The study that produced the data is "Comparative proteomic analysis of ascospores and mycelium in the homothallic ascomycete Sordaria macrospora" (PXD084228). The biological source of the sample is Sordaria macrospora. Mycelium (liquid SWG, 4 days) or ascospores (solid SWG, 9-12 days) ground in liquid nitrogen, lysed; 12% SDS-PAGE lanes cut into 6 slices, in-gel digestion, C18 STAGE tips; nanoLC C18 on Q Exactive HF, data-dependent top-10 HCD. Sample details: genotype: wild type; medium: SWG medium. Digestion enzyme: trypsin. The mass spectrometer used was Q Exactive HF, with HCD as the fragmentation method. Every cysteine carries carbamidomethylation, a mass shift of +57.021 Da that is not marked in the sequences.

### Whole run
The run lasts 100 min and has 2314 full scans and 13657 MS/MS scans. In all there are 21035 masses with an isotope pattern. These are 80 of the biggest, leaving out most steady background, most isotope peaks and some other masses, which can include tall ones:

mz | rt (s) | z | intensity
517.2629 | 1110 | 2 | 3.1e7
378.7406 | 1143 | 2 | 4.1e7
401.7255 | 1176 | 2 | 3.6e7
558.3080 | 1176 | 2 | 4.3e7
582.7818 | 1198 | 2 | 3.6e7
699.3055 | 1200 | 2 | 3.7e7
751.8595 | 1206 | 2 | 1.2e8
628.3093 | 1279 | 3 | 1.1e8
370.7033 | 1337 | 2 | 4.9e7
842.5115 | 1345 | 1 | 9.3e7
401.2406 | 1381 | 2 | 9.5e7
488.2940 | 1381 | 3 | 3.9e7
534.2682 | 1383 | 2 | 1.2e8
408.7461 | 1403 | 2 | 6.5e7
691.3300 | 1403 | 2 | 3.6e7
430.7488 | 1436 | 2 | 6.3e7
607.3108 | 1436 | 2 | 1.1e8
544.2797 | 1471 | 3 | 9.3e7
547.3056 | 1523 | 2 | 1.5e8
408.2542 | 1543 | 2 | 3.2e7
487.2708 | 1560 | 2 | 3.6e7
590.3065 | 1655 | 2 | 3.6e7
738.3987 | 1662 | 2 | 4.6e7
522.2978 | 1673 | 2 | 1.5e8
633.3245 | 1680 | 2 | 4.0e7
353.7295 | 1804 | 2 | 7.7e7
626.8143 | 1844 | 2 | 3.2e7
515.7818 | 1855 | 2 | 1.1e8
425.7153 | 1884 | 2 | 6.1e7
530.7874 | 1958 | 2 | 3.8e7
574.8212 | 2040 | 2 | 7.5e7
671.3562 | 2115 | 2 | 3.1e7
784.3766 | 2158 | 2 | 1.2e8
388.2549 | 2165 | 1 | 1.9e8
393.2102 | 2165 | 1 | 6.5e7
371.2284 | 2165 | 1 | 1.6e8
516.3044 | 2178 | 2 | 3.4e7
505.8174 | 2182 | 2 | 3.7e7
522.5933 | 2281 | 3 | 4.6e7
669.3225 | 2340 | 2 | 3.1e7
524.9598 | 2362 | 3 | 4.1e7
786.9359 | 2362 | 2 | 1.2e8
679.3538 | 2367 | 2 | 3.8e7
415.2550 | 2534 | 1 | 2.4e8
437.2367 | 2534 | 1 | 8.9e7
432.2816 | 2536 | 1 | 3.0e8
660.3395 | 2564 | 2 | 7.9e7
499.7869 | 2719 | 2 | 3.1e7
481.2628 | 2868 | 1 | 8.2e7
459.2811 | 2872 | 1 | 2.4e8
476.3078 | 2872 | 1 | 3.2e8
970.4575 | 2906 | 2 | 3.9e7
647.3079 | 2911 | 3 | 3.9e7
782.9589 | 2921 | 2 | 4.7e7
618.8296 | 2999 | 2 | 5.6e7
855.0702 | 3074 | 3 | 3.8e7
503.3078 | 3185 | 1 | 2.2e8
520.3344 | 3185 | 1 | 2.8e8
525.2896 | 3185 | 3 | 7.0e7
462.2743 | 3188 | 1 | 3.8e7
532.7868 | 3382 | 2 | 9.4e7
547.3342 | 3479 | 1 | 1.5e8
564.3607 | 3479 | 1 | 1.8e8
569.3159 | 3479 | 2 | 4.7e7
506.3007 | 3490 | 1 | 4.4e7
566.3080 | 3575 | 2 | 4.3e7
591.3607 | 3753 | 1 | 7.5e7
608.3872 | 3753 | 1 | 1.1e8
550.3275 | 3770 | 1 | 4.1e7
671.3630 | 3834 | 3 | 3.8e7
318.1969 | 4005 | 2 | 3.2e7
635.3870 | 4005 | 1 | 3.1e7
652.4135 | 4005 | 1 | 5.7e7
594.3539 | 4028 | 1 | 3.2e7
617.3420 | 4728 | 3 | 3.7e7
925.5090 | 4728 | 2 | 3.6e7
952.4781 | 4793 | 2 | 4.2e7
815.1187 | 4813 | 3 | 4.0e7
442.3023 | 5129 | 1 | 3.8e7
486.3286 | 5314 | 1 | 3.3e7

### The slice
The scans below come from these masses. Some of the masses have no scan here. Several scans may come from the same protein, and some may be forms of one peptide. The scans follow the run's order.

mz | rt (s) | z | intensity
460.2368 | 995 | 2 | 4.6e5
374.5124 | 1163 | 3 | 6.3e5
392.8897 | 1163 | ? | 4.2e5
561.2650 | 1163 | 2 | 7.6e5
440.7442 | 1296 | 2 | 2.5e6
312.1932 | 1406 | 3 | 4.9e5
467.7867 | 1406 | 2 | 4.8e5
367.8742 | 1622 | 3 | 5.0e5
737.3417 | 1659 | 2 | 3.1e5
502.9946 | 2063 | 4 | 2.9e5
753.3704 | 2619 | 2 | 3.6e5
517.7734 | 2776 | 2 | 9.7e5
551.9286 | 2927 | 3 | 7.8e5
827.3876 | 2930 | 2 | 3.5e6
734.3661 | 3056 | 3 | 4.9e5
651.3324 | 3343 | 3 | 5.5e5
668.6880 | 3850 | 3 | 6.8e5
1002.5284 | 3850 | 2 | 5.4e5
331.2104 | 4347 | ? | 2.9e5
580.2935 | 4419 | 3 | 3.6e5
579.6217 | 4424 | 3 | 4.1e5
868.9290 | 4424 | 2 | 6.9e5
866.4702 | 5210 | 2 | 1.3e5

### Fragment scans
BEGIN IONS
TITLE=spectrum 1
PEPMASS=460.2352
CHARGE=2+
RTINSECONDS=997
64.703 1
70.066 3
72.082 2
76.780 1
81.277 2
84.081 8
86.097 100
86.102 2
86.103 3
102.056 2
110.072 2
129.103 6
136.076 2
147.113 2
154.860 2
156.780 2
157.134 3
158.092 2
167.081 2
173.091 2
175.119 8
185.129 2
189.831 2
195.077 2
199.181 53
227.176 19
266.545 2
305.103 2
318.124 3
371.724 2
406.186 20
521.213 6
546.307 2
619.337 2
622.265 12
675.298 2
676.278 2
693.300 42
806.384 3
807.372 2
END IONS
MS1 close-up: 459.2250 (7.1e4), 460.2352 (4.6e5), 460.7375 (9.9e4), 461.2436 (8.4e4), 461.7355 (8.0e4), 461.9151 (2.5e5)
Potential peptides:
1) LLATDACR	0.90
Source protein: ethanolamine-phosphate cytidylyltransferase (SMACR_05597, A0A8S8ZIR5)
Fragment assignments: immonium L/I 86.097 | internal-LA-CO 157.134 | y1-NH3+ 158.092 | internal-AT 173.091 | y1+ 175.119 | internal-LA 185.129 | a2+ 199.181 | b2+ 227.176 | y2-NH3+ 318.124 | y3+ 406.186 | y4+ 521.213 | y5+ 622.265 | y6-NH3+ 676.278 | y6+ 693.300 | y7+ 806.384

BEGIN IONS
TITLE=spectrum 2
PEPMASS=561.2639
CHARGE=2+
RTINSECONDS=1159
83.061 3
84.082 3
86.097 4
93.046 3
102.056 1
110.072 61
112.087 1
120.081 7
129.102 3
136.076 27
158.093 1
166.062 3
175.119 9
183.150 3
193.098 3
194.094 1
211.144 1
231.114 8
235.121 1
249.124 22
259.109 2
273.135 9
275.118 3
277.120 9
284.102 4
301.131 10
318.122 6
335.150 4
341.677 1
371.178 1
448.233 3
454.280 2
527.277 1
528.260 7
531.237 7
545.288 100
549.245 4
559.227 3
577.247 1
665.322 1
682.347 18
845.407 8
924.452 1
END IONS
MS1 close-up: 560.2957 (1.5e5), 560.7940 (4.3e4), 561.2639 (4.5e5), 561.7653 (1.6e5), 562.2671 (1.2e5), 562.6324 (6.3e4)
Potential peptides:
1) EFYHPICR	0.99
Source protein: Leukotriene A(4) hydrolase (SMACR_06601, A0A8S9A0U2)
Fragment assignments: immonium L/I 86.097 | a1+ 102.056 | immonium H 110.072 | immonium R-NH3 112.087 | immonium F 120.081 | immonium Y 136.076 | y1-NH3+ 158.093 | y1+ 175.119 | internal-PI-CO 183.150 | internal-PI 211.144 | internal-HP 235.121 | a2+ 249.124 | b2-H2O+ 259.109 | internal-YH-CO 273.135 | b2+ 277.120 | internal-YH 301.131 | y2-NH3+ 318.122 | y2+ 335.150 | y5++ 341.677 | internal-PIC 371.178 | y3+ 448.233 | y4-H2O+ 527.277 | y4-NH3+ 528.260 | y4+ 545.288 | a4+ 549.245 | b4-H2O+ 559.227 | b4+ 577.247 | y5-NH3+ 665.322 | y5+ 682.347 | y6+ 845.407

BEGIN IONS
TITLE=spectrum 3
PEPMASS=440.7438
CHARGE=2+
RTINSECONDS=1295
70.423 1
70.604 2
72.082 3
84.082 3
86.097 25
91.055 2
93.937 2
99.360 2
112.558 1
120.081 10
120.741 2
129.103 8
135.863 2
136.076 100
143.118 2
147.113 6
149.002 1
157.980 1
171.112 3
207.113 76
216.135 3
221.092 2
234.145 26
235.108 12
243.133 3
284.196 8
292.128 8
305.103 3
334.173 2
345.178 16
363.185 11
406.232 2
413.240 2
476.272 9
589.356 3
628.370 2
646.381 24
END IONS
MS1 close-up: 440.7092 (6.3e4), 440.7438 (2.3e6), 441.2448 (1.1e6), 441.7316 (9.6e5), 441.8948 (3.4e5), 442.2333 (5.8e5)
Potential peptides:
1) AYGLIESK	0.99
Source protein: Leukotriene A(4) hydrolase (SMACR_06601, A0A8S9A0U2)
Fragment assignments: immonium K-NH3 84.082 | immonium L/I 86.097 | y1-H2O+ 129.103 | immonium Y 136.076 | internal-GL-CO 143.118 | y1+ 147.113 | internal-GL 171.112 | a2+ 207.113 | y2-H2O+ 216.135 | internal-YG 221.092 | y2+ 234.145 | b2+ 235.108 | internal-IE 243.133 | internal-GLI 284.196 | b3+ 292.128 | y3-H2O+ 345.178 | y3+ 363.185 | internal-GLIE 413.240 | y4+ 476.272 | y5+ 589.356 | y6-H2O+ 628.370 | y6+ 646.381

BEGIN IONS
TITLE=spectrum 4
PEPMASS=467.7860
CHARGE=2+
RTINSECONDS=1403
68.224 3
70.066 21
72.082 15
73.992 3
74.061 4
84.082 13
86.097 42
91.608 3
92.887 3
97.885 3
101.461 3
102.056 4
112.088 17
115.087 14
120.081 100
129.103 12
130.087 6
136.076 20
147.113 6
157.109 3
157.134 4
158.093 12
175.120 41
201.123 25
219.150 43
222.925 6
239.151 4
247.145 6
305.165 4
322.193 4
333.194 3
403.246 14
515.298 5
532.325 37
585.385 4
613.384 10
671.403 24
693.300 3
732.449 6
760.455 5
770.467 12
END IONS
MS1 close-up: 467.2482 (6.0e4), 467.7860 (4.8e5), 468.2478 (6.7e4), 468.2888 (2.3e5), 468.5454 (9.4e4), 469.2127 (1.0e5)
Potential peptides:
1) FVRPLFR	0.98
Source protein: Leukotriene A(4) hydrolase (SMACR_06601, A0A8S9A0U2)
Fragment assignments: immonium P 70.066 | immonium V 72.082 | immonium L/I 86.097 | immonium R-NH3 112.088 | immonium F 120.081 | y1-H2O+ 157.109 | y1-NH3+ 158.093 | y1+ 175.120 | a2+ 219.150 | b2+ 247.145 | y2-NH3+ 305.165 | b3+ 403.246 | y4-NH3+ 515.298 | y4+ 532.325 | a5+ 585.385 | b5+ 613.384 | y5-NH3+ 671.403 | b6+ 760.455 | y6-NH3+ 770.467

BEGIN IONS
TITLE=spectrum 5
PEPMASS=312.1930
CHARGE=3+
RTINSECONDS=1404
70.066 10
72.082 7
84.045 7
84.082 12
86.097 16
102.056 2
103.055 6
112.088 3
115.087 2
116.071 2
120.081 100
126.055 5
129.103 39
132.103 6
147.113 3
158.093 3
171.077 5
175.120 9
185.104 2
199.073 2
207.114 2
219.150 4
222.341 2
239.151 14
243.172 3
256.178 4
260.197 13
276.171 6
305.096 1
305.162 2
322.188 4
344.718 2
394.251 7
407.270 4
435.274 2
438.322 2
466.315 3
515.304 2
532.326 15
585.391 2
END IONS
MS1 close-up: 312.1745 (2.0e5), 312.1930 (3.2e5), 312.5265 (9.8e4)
Potential peptides:
1) FVRPLFR	0.99
Source protein: Leukotriene A(4) hydrolase (SMACR_06601, A0A8S9A0U2)
Fragment assignments: immonium P 70.066 | immonium V 72.082 | immonium L/I 86.097 | immonium R-NH3 112.088 | immonium F 120.081 | y1-NH3+ 158.093 | y1+ 175.120 | a2+ 219.150 | internal-VR 256.178 | y2-NH3+ 305.162 | y2+ 322.188 | y5++ 344.718 | y6++ 394.251 | y3+ 435.274 | internal-VRPL 466.315 | y4-NH3+ 515.304 | y4+ 532.326

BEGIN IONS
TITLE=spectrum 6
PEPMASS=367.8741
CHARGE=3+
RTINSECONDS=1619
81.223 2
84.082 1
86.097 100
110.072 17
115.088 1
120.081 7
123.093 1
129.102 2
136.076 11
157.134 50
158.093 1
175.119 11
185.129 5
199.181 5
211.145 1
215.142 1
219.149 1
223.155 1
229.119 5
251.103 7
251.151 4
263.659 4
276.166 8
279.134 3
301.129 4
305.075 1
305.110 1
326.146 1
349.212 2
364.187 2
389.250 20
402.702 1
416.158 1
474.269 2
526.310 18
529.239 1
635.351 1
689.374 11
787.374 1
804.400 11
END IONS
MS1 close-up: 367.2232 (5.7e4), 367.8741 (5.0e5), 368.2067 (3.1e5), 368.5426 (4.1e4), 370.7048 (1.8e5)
Potential peptides: unknown

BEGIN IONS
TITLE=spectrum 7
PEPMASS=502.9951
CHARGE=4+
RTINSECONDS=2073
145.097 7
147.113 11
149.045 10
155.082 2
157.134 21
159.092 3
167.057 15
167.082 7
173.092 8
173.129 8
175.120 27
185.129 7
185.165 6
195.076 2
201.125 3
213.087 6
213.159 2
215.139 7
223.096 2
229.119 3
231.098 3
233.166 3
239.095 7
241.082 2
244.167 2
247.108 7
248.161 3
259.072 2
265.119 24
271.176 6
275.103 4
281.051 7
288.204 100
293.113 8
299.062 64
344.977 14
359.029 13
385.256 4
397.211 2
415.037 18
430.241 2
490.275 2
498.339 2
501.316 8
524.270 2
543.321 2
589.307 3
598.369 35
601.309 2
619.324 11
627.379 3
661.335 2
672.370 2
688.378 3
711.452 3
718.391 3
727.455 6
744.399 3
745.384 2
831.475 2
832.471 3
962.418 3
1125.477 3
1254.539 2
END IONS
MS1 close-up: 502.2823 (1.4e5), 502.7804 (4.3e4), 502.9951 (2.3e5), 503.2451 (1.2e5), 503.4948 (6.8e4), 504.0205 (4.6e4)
Potential peptides:
1) ALEEAIKEYGEDHEFTK	0.90
Source protein: Leukotriene A(4) hydrolase (SMACR_06601, A0A8S9A0U2)
Fragment assignments: y1+ 147.113 | a2+ 157.134 | b2+ 185.129 | y2+ 248.161 | y4+ 524.270 | y5+ 661.335 | y8+ 962.418 | y9+ 1125.477 | y10+ 1254.539

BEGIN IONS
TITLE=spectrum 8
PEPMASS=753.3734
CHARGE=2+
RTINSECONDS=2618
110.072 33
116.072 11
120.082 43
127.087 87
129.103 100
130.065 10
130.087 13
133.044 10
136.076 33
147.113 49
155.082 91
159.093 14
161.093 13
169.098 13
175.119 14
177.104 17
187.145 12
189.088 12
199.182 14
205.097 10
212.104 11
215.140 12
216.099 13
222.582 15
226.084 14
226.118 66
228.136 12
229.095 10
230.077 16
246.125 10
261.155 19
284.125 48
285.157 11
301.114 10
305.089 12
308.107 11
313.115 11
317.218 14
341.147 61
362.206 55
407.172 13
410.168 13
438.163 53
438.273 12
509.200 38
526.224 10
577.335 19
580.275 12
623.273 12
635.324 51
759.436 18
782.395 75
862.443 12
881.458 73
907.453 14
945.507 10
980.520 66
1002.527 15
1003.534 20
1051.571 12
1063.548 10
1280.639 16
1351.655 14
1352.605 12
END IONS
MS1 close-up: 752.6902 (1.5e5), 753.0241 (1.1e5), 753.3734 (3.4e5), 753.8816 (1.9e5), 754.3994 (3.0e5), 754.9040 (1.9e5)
Potential peptides:
1) GPADNAVVFCITNK	0.99
Source protein: alpha-amylase (SMACR_03618, A0A8S9A1M9)
Fragment assignments: immonium F 120.082 | a2+ 127.087 | y1-H2O+ 129.103 | y1-NH3+ 130.087 | immonium C(cam) 133.044 | y1+ 147.113 | b2+ 155.082 | internal-PA 169.098 | internal-IT-CO 187.145 | internal-IT 215.140 | internal-TN 216.099 | b3+ 226.118 | internal-DN 230.077 | y2+ 261.155 | internal-PAD 284.125 | internal-NAV 285.157 | internal-ADN 301.114 | internal-FC 308.107 | b4+ 341.147 | y3+ 362.206 | b5-NH3+ 438.163 | b6-NH3+ 509.200 | b6+ 526.224 | y5+ 635.324 | y6+ 782.395 | y7+ 881.458 | y8+ 980.520 | y9+ 1051.571 | y11+ 1280.639 | y12+ 1351.655

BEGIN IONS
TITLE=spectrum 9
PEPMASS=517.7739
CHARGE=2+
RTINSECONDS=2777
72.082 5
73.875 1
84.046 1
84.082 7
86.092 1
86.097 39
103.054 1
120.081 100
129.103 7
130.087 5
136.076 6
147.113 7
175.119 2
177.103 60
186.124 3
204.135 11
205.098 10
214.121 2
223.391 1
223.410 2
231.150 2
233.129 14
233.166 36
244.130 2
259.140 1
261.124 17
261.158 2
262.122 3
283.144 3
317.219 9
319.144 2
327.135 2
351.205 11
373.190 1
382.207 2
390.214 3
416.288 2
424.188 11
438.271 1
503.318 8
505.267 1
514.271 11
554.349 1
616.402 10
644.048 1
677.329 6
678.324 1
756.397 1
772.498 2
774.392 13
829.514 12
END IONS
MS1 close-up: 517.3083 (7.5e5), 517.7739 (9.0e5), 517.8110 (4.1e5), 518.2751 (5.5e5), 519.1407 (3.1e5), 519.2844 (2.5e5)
Potential peptides:
1) FIPYYFGK	0.99
Source protein: Leukotriene A(4) hydrolase (SMACR_06601, A0A8S9A0U2)
Fragment assignments: immonium K-NH3 84.082 | immonium L/I 86.097 | immonium F 120.081 | y1-H2O+ 129.103 | y1-NH3+ 130.087 | immonium Y 136.076 | y1+ 147.113 | y2-H2O+ 186.124 | y2+ 204.135 | internal-PY-CO 233.129 | a2+ 233.166 | internal-PY 261.124 | b2+ 261.158 | internal-YY 327.135 | y3+ 351.205 | internal-PYY 424.188 | y4+ 514.271 | y5+ 677.329 | y6+ 774.392
Looks chimeric with: GFGGVLSVGIK [z=2] - b2+ 205.098 | b3+ 262.122 | y3+ 317.219 | y4+ 416.288 | y5+ 503.318 | y6+ 616.402 | y8+ 772.498 | y9+ 829.514

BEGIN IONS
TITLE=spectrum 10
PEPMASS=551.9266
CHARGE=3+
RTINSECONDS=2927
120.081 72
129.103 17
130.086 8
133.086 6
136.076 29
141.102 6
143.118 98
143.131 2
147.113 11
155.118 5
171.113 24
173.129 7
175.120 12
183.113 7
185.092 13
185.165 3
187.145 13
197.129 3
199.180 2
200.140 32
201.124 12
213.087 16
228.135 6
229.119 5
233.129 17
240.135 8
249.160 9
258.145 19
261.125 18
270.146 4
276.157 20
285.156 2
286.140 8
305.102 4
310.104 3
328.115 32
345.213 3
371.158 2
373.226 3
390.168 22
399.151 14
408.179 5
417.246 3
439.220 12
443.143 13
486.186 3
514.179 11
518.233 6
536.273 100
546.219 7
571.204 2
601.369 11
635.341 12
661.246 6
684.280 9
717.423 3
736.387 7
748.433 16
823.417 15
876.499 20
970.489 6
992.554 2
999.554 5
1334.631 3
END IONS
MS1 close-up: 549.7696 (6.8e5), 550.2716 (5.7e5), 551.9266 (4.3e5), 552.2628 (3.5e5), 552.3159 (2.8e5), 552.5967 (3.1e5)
Potential peptides:
1) GIDPDDAFSTVPYEK	0.99
Source protein: Leukotriene A(4) hydrolase (SMACR_06601, A0A8S9A0U2)
Fragment assignments: immonium F 120.081 | y1-H2O+ 129.103 | y1-NH3+ 130.086 | immonium Y 136.076 | a2+ 143.118 | y1+ 147.113 | b2+ 171.113 | internal-TV-CO 173.129 | internal-TV-H2O 183.113 | internal-DP-CO 185.092 | internal-VP 197.129 | internal-TV 201.124 | internal-DP 213.087 | internal-ID 229.119 | internal-PY-CO 233.129 | a3+ 258.145 | internal-PY 261.125 | y2+ 276.157 | b3+ 286.140 | internal-DPD 328.115 | internal-PYE 390.168 | internal-PDDA 399.151 | y3+ 439.220 | internal-DPDD 443.143 | y4+ 536.273 | internal-PDDAF 546.219 | y5+ 635.341 | b7+ 684.280 | y6+ 736.387 | y7+ 823.417 | y8+ 970.489

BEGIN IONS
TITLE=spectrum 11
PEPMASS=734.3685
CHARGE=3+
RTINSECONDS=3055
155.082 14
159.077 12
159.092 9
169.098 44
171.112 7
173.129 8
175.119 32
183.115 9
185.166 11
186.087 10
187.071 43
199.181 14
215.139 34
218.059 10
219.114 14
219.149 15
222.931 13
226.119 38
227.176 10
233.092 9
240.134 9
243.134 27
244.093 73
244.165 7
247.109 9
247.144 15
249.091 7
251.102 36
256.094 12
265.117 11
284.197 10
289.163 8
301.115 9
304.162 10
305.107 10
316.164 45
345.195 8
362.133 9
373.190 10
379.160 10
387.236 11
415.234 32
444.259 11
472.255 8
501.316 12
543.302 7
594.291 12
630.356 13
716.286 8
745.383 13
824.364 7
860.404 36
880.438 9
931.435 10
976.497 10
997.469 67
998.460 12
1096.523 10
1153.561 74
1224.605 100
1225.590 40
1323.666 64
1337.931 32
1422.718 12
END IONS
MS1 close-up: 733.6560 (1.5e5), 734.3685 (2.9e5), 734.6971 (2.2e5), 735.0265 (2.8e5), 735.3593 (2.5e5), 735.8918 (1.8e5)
Potential peptides:
1) GADYGPAFVVAGVHDDEVINR	0.90
Source protein: ethanolamine-phosphate cytidylyltransferase (SMACR_05597, A0A8S8ZIR5)
Fragment assignments: internal-GP 155.082 | internal-AD-CO 159.077 | internal-PA 169.098 | internal-VA 171.112 | y1+ 175.119 | internal-AD 187.071 | internal-AF 219.114 | internal-FV-CO 219.149 | internal-GPA 226.119 | b3+ 244.093 | internal-FV 247.144 | y2+ 289.163 | internal-PAF 316.164 | y6++ 373.190 | internal-PAFV 415.234 | y4+ 501.316 | y5+ 630.356 | y6+ 745.383 | y7+ 860.404 | y8+ 997.469 | y9+ 1096.523 | y10+ 1153.561 | y11+ 1224.605 | y12+ 1323.666 | y13+ 1422.718

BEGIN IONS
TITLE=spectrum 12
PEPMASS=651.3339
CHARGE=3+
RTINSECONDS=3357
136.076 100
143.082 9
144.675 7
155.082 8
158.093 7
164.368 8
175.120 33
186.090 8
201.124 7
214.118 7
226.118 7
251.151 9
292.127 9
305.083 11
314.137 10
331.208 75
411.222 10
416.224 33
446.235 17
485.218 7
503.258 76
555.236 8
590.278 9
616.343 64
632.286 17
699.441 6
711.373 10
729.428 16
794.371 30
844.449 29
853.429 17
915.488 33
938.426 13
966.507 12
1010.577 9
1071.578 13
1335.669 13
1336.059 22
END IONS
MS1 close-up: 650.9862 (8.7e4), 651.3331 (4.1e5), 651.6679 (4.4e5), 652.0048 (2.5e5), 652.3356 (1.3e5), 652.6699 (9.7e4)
Potential peptides:
1) SKDTSAYQGVADLLGDVGR	0.99
Source protein: Leukotriene A(4) hydrolase (SMACR_06601, A0A8S9A0U2)
Fragment assignments: immonium Y 136.076 | y1-NH3+ 158.093 | y1+ 175.120 | internal-YQ 292.127 | b3-NH3+ 314.137 | y3+ 331.208 | y4+ 446.235 | y5+ 503.258 | b6+ 590.278 | y6+ 616.343 | y7+ 729.428 | y8+ 844.449 | y9+ 915.488 | b9+ 938.426 | y11+ 1071.578

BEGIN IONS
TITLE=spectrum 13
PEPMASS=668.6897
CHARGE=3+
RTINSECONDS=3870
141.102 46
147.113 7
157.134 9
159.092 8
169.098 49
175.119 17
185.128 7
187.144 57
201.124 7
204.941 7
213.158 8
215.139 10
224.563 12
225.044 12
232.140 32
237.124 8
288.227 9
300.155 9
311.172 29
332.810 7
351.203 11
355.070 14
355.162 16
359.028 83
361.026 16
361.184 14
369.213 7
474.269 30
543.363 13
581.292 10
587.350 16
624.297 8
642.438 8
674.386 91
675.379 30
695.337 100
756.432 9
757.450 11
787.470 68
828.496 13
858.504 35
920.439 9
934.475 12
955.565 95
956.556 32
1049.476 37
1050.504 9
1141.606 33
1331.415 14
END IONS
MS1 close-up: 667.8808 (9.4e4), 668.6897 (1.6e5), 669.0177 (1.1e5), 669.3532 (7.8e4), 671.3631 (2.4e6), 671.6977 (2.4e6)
Potential peptides:
1) APTDPVNPAGEPALSLLEGR	0.99
Source protein: ethanolamine-phosphate cytidylyltransferase (SMACR_05597, A0A8S8ZIR5)
Fragment assignments: a2+ 141.102 | internal-AL-CO 157.134 | b2+ 169.098 | y1+ 175.119 | internal-AL 185.128 | internal-LS 201.124 | y2+ 232.140 | internal-LEG 300.155 | internal-PVN 311.172 | internal-PAGE 355.162 | y3+ 361.184 | internal-PALS 369.213 | y4+ 474.269 | b6+ 581.292 | y5+ 587.350 | internal-PTDPVN 624.297 | y6+ 674.386 | b7+ 695.337 | y7+ 787.470 | y8+ 858.504 | b10+ 920.439 | y9+ 955.565 | b11+ 1049.476 | y11+ 1141.606

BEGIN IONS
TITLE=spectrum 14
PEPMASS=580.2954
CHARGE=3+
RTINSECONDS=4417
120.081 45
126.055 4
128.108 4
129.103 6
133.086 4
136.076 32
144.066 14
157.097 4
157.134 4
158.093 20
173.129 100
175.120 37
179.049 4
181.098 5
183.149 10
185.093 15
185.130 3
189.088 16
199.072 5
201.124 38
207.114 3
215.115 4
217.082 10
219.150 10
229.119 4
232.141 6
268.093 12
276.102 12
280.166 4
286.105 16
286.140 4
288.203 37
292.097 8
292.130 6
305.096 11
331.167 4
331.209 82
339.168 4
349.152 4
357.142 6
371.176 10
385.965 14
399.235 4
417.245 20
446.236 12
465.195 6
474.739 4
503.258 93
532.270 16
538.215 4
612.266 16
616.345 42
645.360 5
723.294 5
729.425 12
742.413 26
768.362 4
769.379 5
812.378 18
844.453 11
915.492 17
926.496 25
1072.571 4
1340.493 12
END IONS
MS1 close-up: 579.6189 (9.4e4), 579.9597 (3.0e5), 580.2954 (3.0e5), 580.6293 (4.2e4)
Potential peptides:
1) DTSAYQGVADLLGDVGR with an M+2 precursor	0.99
Source protein: Leukotriene A(4) hydrolase (SMACR_06601, A0A8S9A0U2)
Fragment assignments: internal-GV-CO 129.103 | immonium Y 136.076 | internal-GV 157.097 | y1-NH3+ 158.093 | y1+ 175.120 | a2+ 189.088 | b2-H2O+ 199.072 | internal-DL-CO 201.124 | y2-NH3+ 215.115 | b2+ 217.082 | internal-DL 229.119 | y2+ 232.141 | b3-H2O+ 286.105 | internal-VAD 286.140 | internal-YQ 292.130 | y3+ 331.209 | internal-YQG 349.152 | b4-H2O+ 357.142 | y4+ 446.236 | y5+ 503.258 | b5+ 538.215 | y6+ 616.345 | b7+ 723.294 | y7+ 729.425 | y8+ 844.453 | y9+ 915.492

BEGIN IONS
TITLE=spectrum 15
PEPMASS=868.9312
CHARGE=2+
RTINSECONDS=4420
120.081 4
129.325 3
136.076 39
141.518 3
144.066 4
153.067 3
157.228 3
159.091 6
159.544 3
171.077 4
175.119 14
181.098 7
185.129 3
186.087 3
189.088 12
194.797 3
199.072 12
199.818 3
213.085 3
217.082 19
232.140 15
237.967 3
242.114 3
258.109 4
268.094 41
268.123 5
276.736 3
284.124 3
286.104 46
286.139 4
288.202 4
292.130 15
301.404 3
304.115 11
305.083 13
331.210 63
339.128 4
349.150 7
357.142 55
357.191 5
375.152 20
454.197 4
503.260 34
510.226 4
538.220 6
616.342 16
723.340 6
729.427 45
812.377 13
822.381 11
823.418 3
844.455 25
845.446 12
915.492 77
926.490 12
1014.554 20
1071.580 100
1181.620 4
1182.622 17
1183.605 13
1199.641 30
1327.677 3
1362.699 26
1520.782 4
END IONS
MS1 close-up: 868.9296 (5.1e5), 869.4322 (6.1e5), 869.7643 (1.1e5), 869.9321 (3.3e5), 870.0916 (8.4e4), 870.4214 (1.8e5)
Against scan 12, this peptide measures about 215.13 Da lighter. The peaks in common include scan 12's y1+, y3+, y5+, y6+, y7+, y8+, y9+ and y11+. Moved by the same mass: that scan's b6+ to 375.152 (b4+ here).
Potential peptides:
1) DTSAYQGVADLLGDVGR	0.99
Source protein: Leukotriene A(4) hydrolase (SMACR_06601, A0A8S9A0U2)
Fragment assignments: immonium Y 136.076 | y1+ 175.119 | internal-QG 186.087 | a2+ 189.088 | b2-H2O+ 199.072 | b2+ 217.082 | y2+ 232.140 | b3-H2O+ 286.104 | internal-VAD 286.139 | internal-YQ 292.130 | b3+ 304.115 | y3+ 331.210 | internal-YQG 349.150 | b4-H2O+ 357.142 | b4+ 375.152 | y5+ 503.260 | b5+ 538.220 | y6+ 616.342 | y7+ 729.427 | y8+ 844.455 | y9+ 915.492 | y10+ 1014.554 | y11+ 1071.580 | y12-H2O+ 1181.620 | y12-NH3+ 1182.622 | y12+ 1199.641 | y13+ 1362.699 | y15+ 1520.782

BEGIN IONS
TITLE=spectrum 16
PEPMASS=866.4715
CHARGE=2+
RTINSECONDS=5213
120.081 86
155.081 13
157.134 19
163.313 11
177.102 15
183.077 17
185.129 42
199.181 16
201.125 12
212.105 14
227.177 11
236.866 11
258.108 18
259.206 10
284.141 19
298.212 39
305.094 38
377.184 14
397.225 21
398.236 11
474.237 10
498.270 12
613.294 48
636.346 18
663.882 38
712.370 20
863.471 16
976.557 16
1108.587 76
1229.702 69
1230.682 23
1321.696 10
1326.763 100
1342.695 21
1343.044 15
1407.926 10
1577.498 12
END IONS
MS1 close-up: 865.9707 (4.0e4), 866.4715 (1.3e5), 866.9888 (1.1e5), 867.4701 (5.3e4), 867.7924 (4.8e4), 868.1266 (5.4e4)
Potential peptides: no reliable match

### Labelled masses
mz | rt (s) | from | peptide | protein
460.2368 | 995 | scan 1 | LLATDACR | ethanolamine-phosphate cytidylyltransferase (A0A8S8ZIR5)
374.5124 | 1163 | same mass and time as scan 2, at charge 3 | EFYHPICR | Leukotriene A(4) hydrolase (A0A8S9A0U2)
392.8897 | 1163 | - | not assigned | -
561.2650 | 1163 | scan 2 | EFYHPICR | Leukotriene A(4) hydrolase (A0A8S9A0U2)
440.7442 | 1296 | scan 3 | AYGLIESK | Leukotriene A(4) hydrolase (A0A8S9A0U2)
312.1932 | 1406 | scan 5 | FVRPLFR | Leukotriene A(4) hydrolase (A0A8S9A0U2)
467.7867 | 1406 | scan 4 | FVRPLFR | Leukotriene A(4) hydrolase (A0A8S9A0U2)
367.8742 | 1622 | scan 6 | not assigned | -
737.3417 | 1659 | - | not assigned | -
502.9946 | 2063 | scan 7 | ALEEAIKEYGEDHEFTK | Leukotriene A(4) hydrolase (A0A8S9A0U2)
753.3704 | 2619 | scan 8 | GPADNAVVFCITNK | alpha-amylase (A0A8S9A1M9)
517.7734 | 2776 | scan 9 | FIPYYFGK | Leukotriene A(4) hydrolase (A0A8S9A0U2)
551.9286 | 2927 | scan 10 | GIDPDDAFSTVPYEK | Leukotriene A(4) hydrolase (A0A8S9A0U2)
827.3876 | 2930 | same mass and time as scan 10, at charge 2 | GIDPDDAFSTVPYEK | Leukotriene A(4) hydrolase (A0A8S9A0U2)
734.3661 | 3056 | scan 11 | GADYGPAFVVAGVHDDEVINR | ethanolamine-phosphate cytidylyltransferase (A0A8S8ZIR5)
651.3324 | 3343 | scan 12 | SKDTSAYQGVADLLGDVGR | Leukotriene A(4) hydrolase (A0A8S9A0U2)
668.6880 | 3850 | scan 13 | APTDPVNPAGEPALSLLEGR | ethanolamine-phosphate cytidylyltransferase (A0A8S8ZIR5)
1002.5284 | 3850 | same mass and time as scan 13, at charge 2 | APTDPVNPAGEPALSLLEGR | ethanolamine-phosphate cytidylyltransferase (A0A8S8ZIR5)
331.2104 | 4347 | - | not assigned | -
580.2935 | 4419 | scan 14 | DTSAYQGVADLLGDVGR with an M+2 precursor | Leukotriene A(4) hydrolase (A0A8S9A0U2)
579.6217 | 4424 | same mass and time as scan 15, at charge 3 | DTSAYQGVADLLGDVGR | Leukotriene A(4) hydrolase (A0A8S9A0U2)
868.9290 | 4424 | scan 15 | DTSAYQGVADLLGDVGR | Leukotriene A(4) hydrolase (A0A8S9A0U2)
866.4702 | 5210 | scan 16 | not assigned | -

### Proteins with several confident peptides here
- Scans 1, 11 and 13: 3 peptides of ethanolamine-phosphate cytidylyltransferase (SMACR_05597, A0A8S8ZIR5). These scans cover residues 2-21, 74-81 and 290-310 of its 451 residues.
- Scans 2, 3, 4, 5, 7, 9, 10, 12, 14 and 15: 8 peptides of Leukotriene A(4) hydrolase (SMACR_06601, A0A8S9A0U2). These scans cover residues 405-421, 428-442, 462-469, 580-587, 602-620, 623-629 and 648-655 of its 666 residues.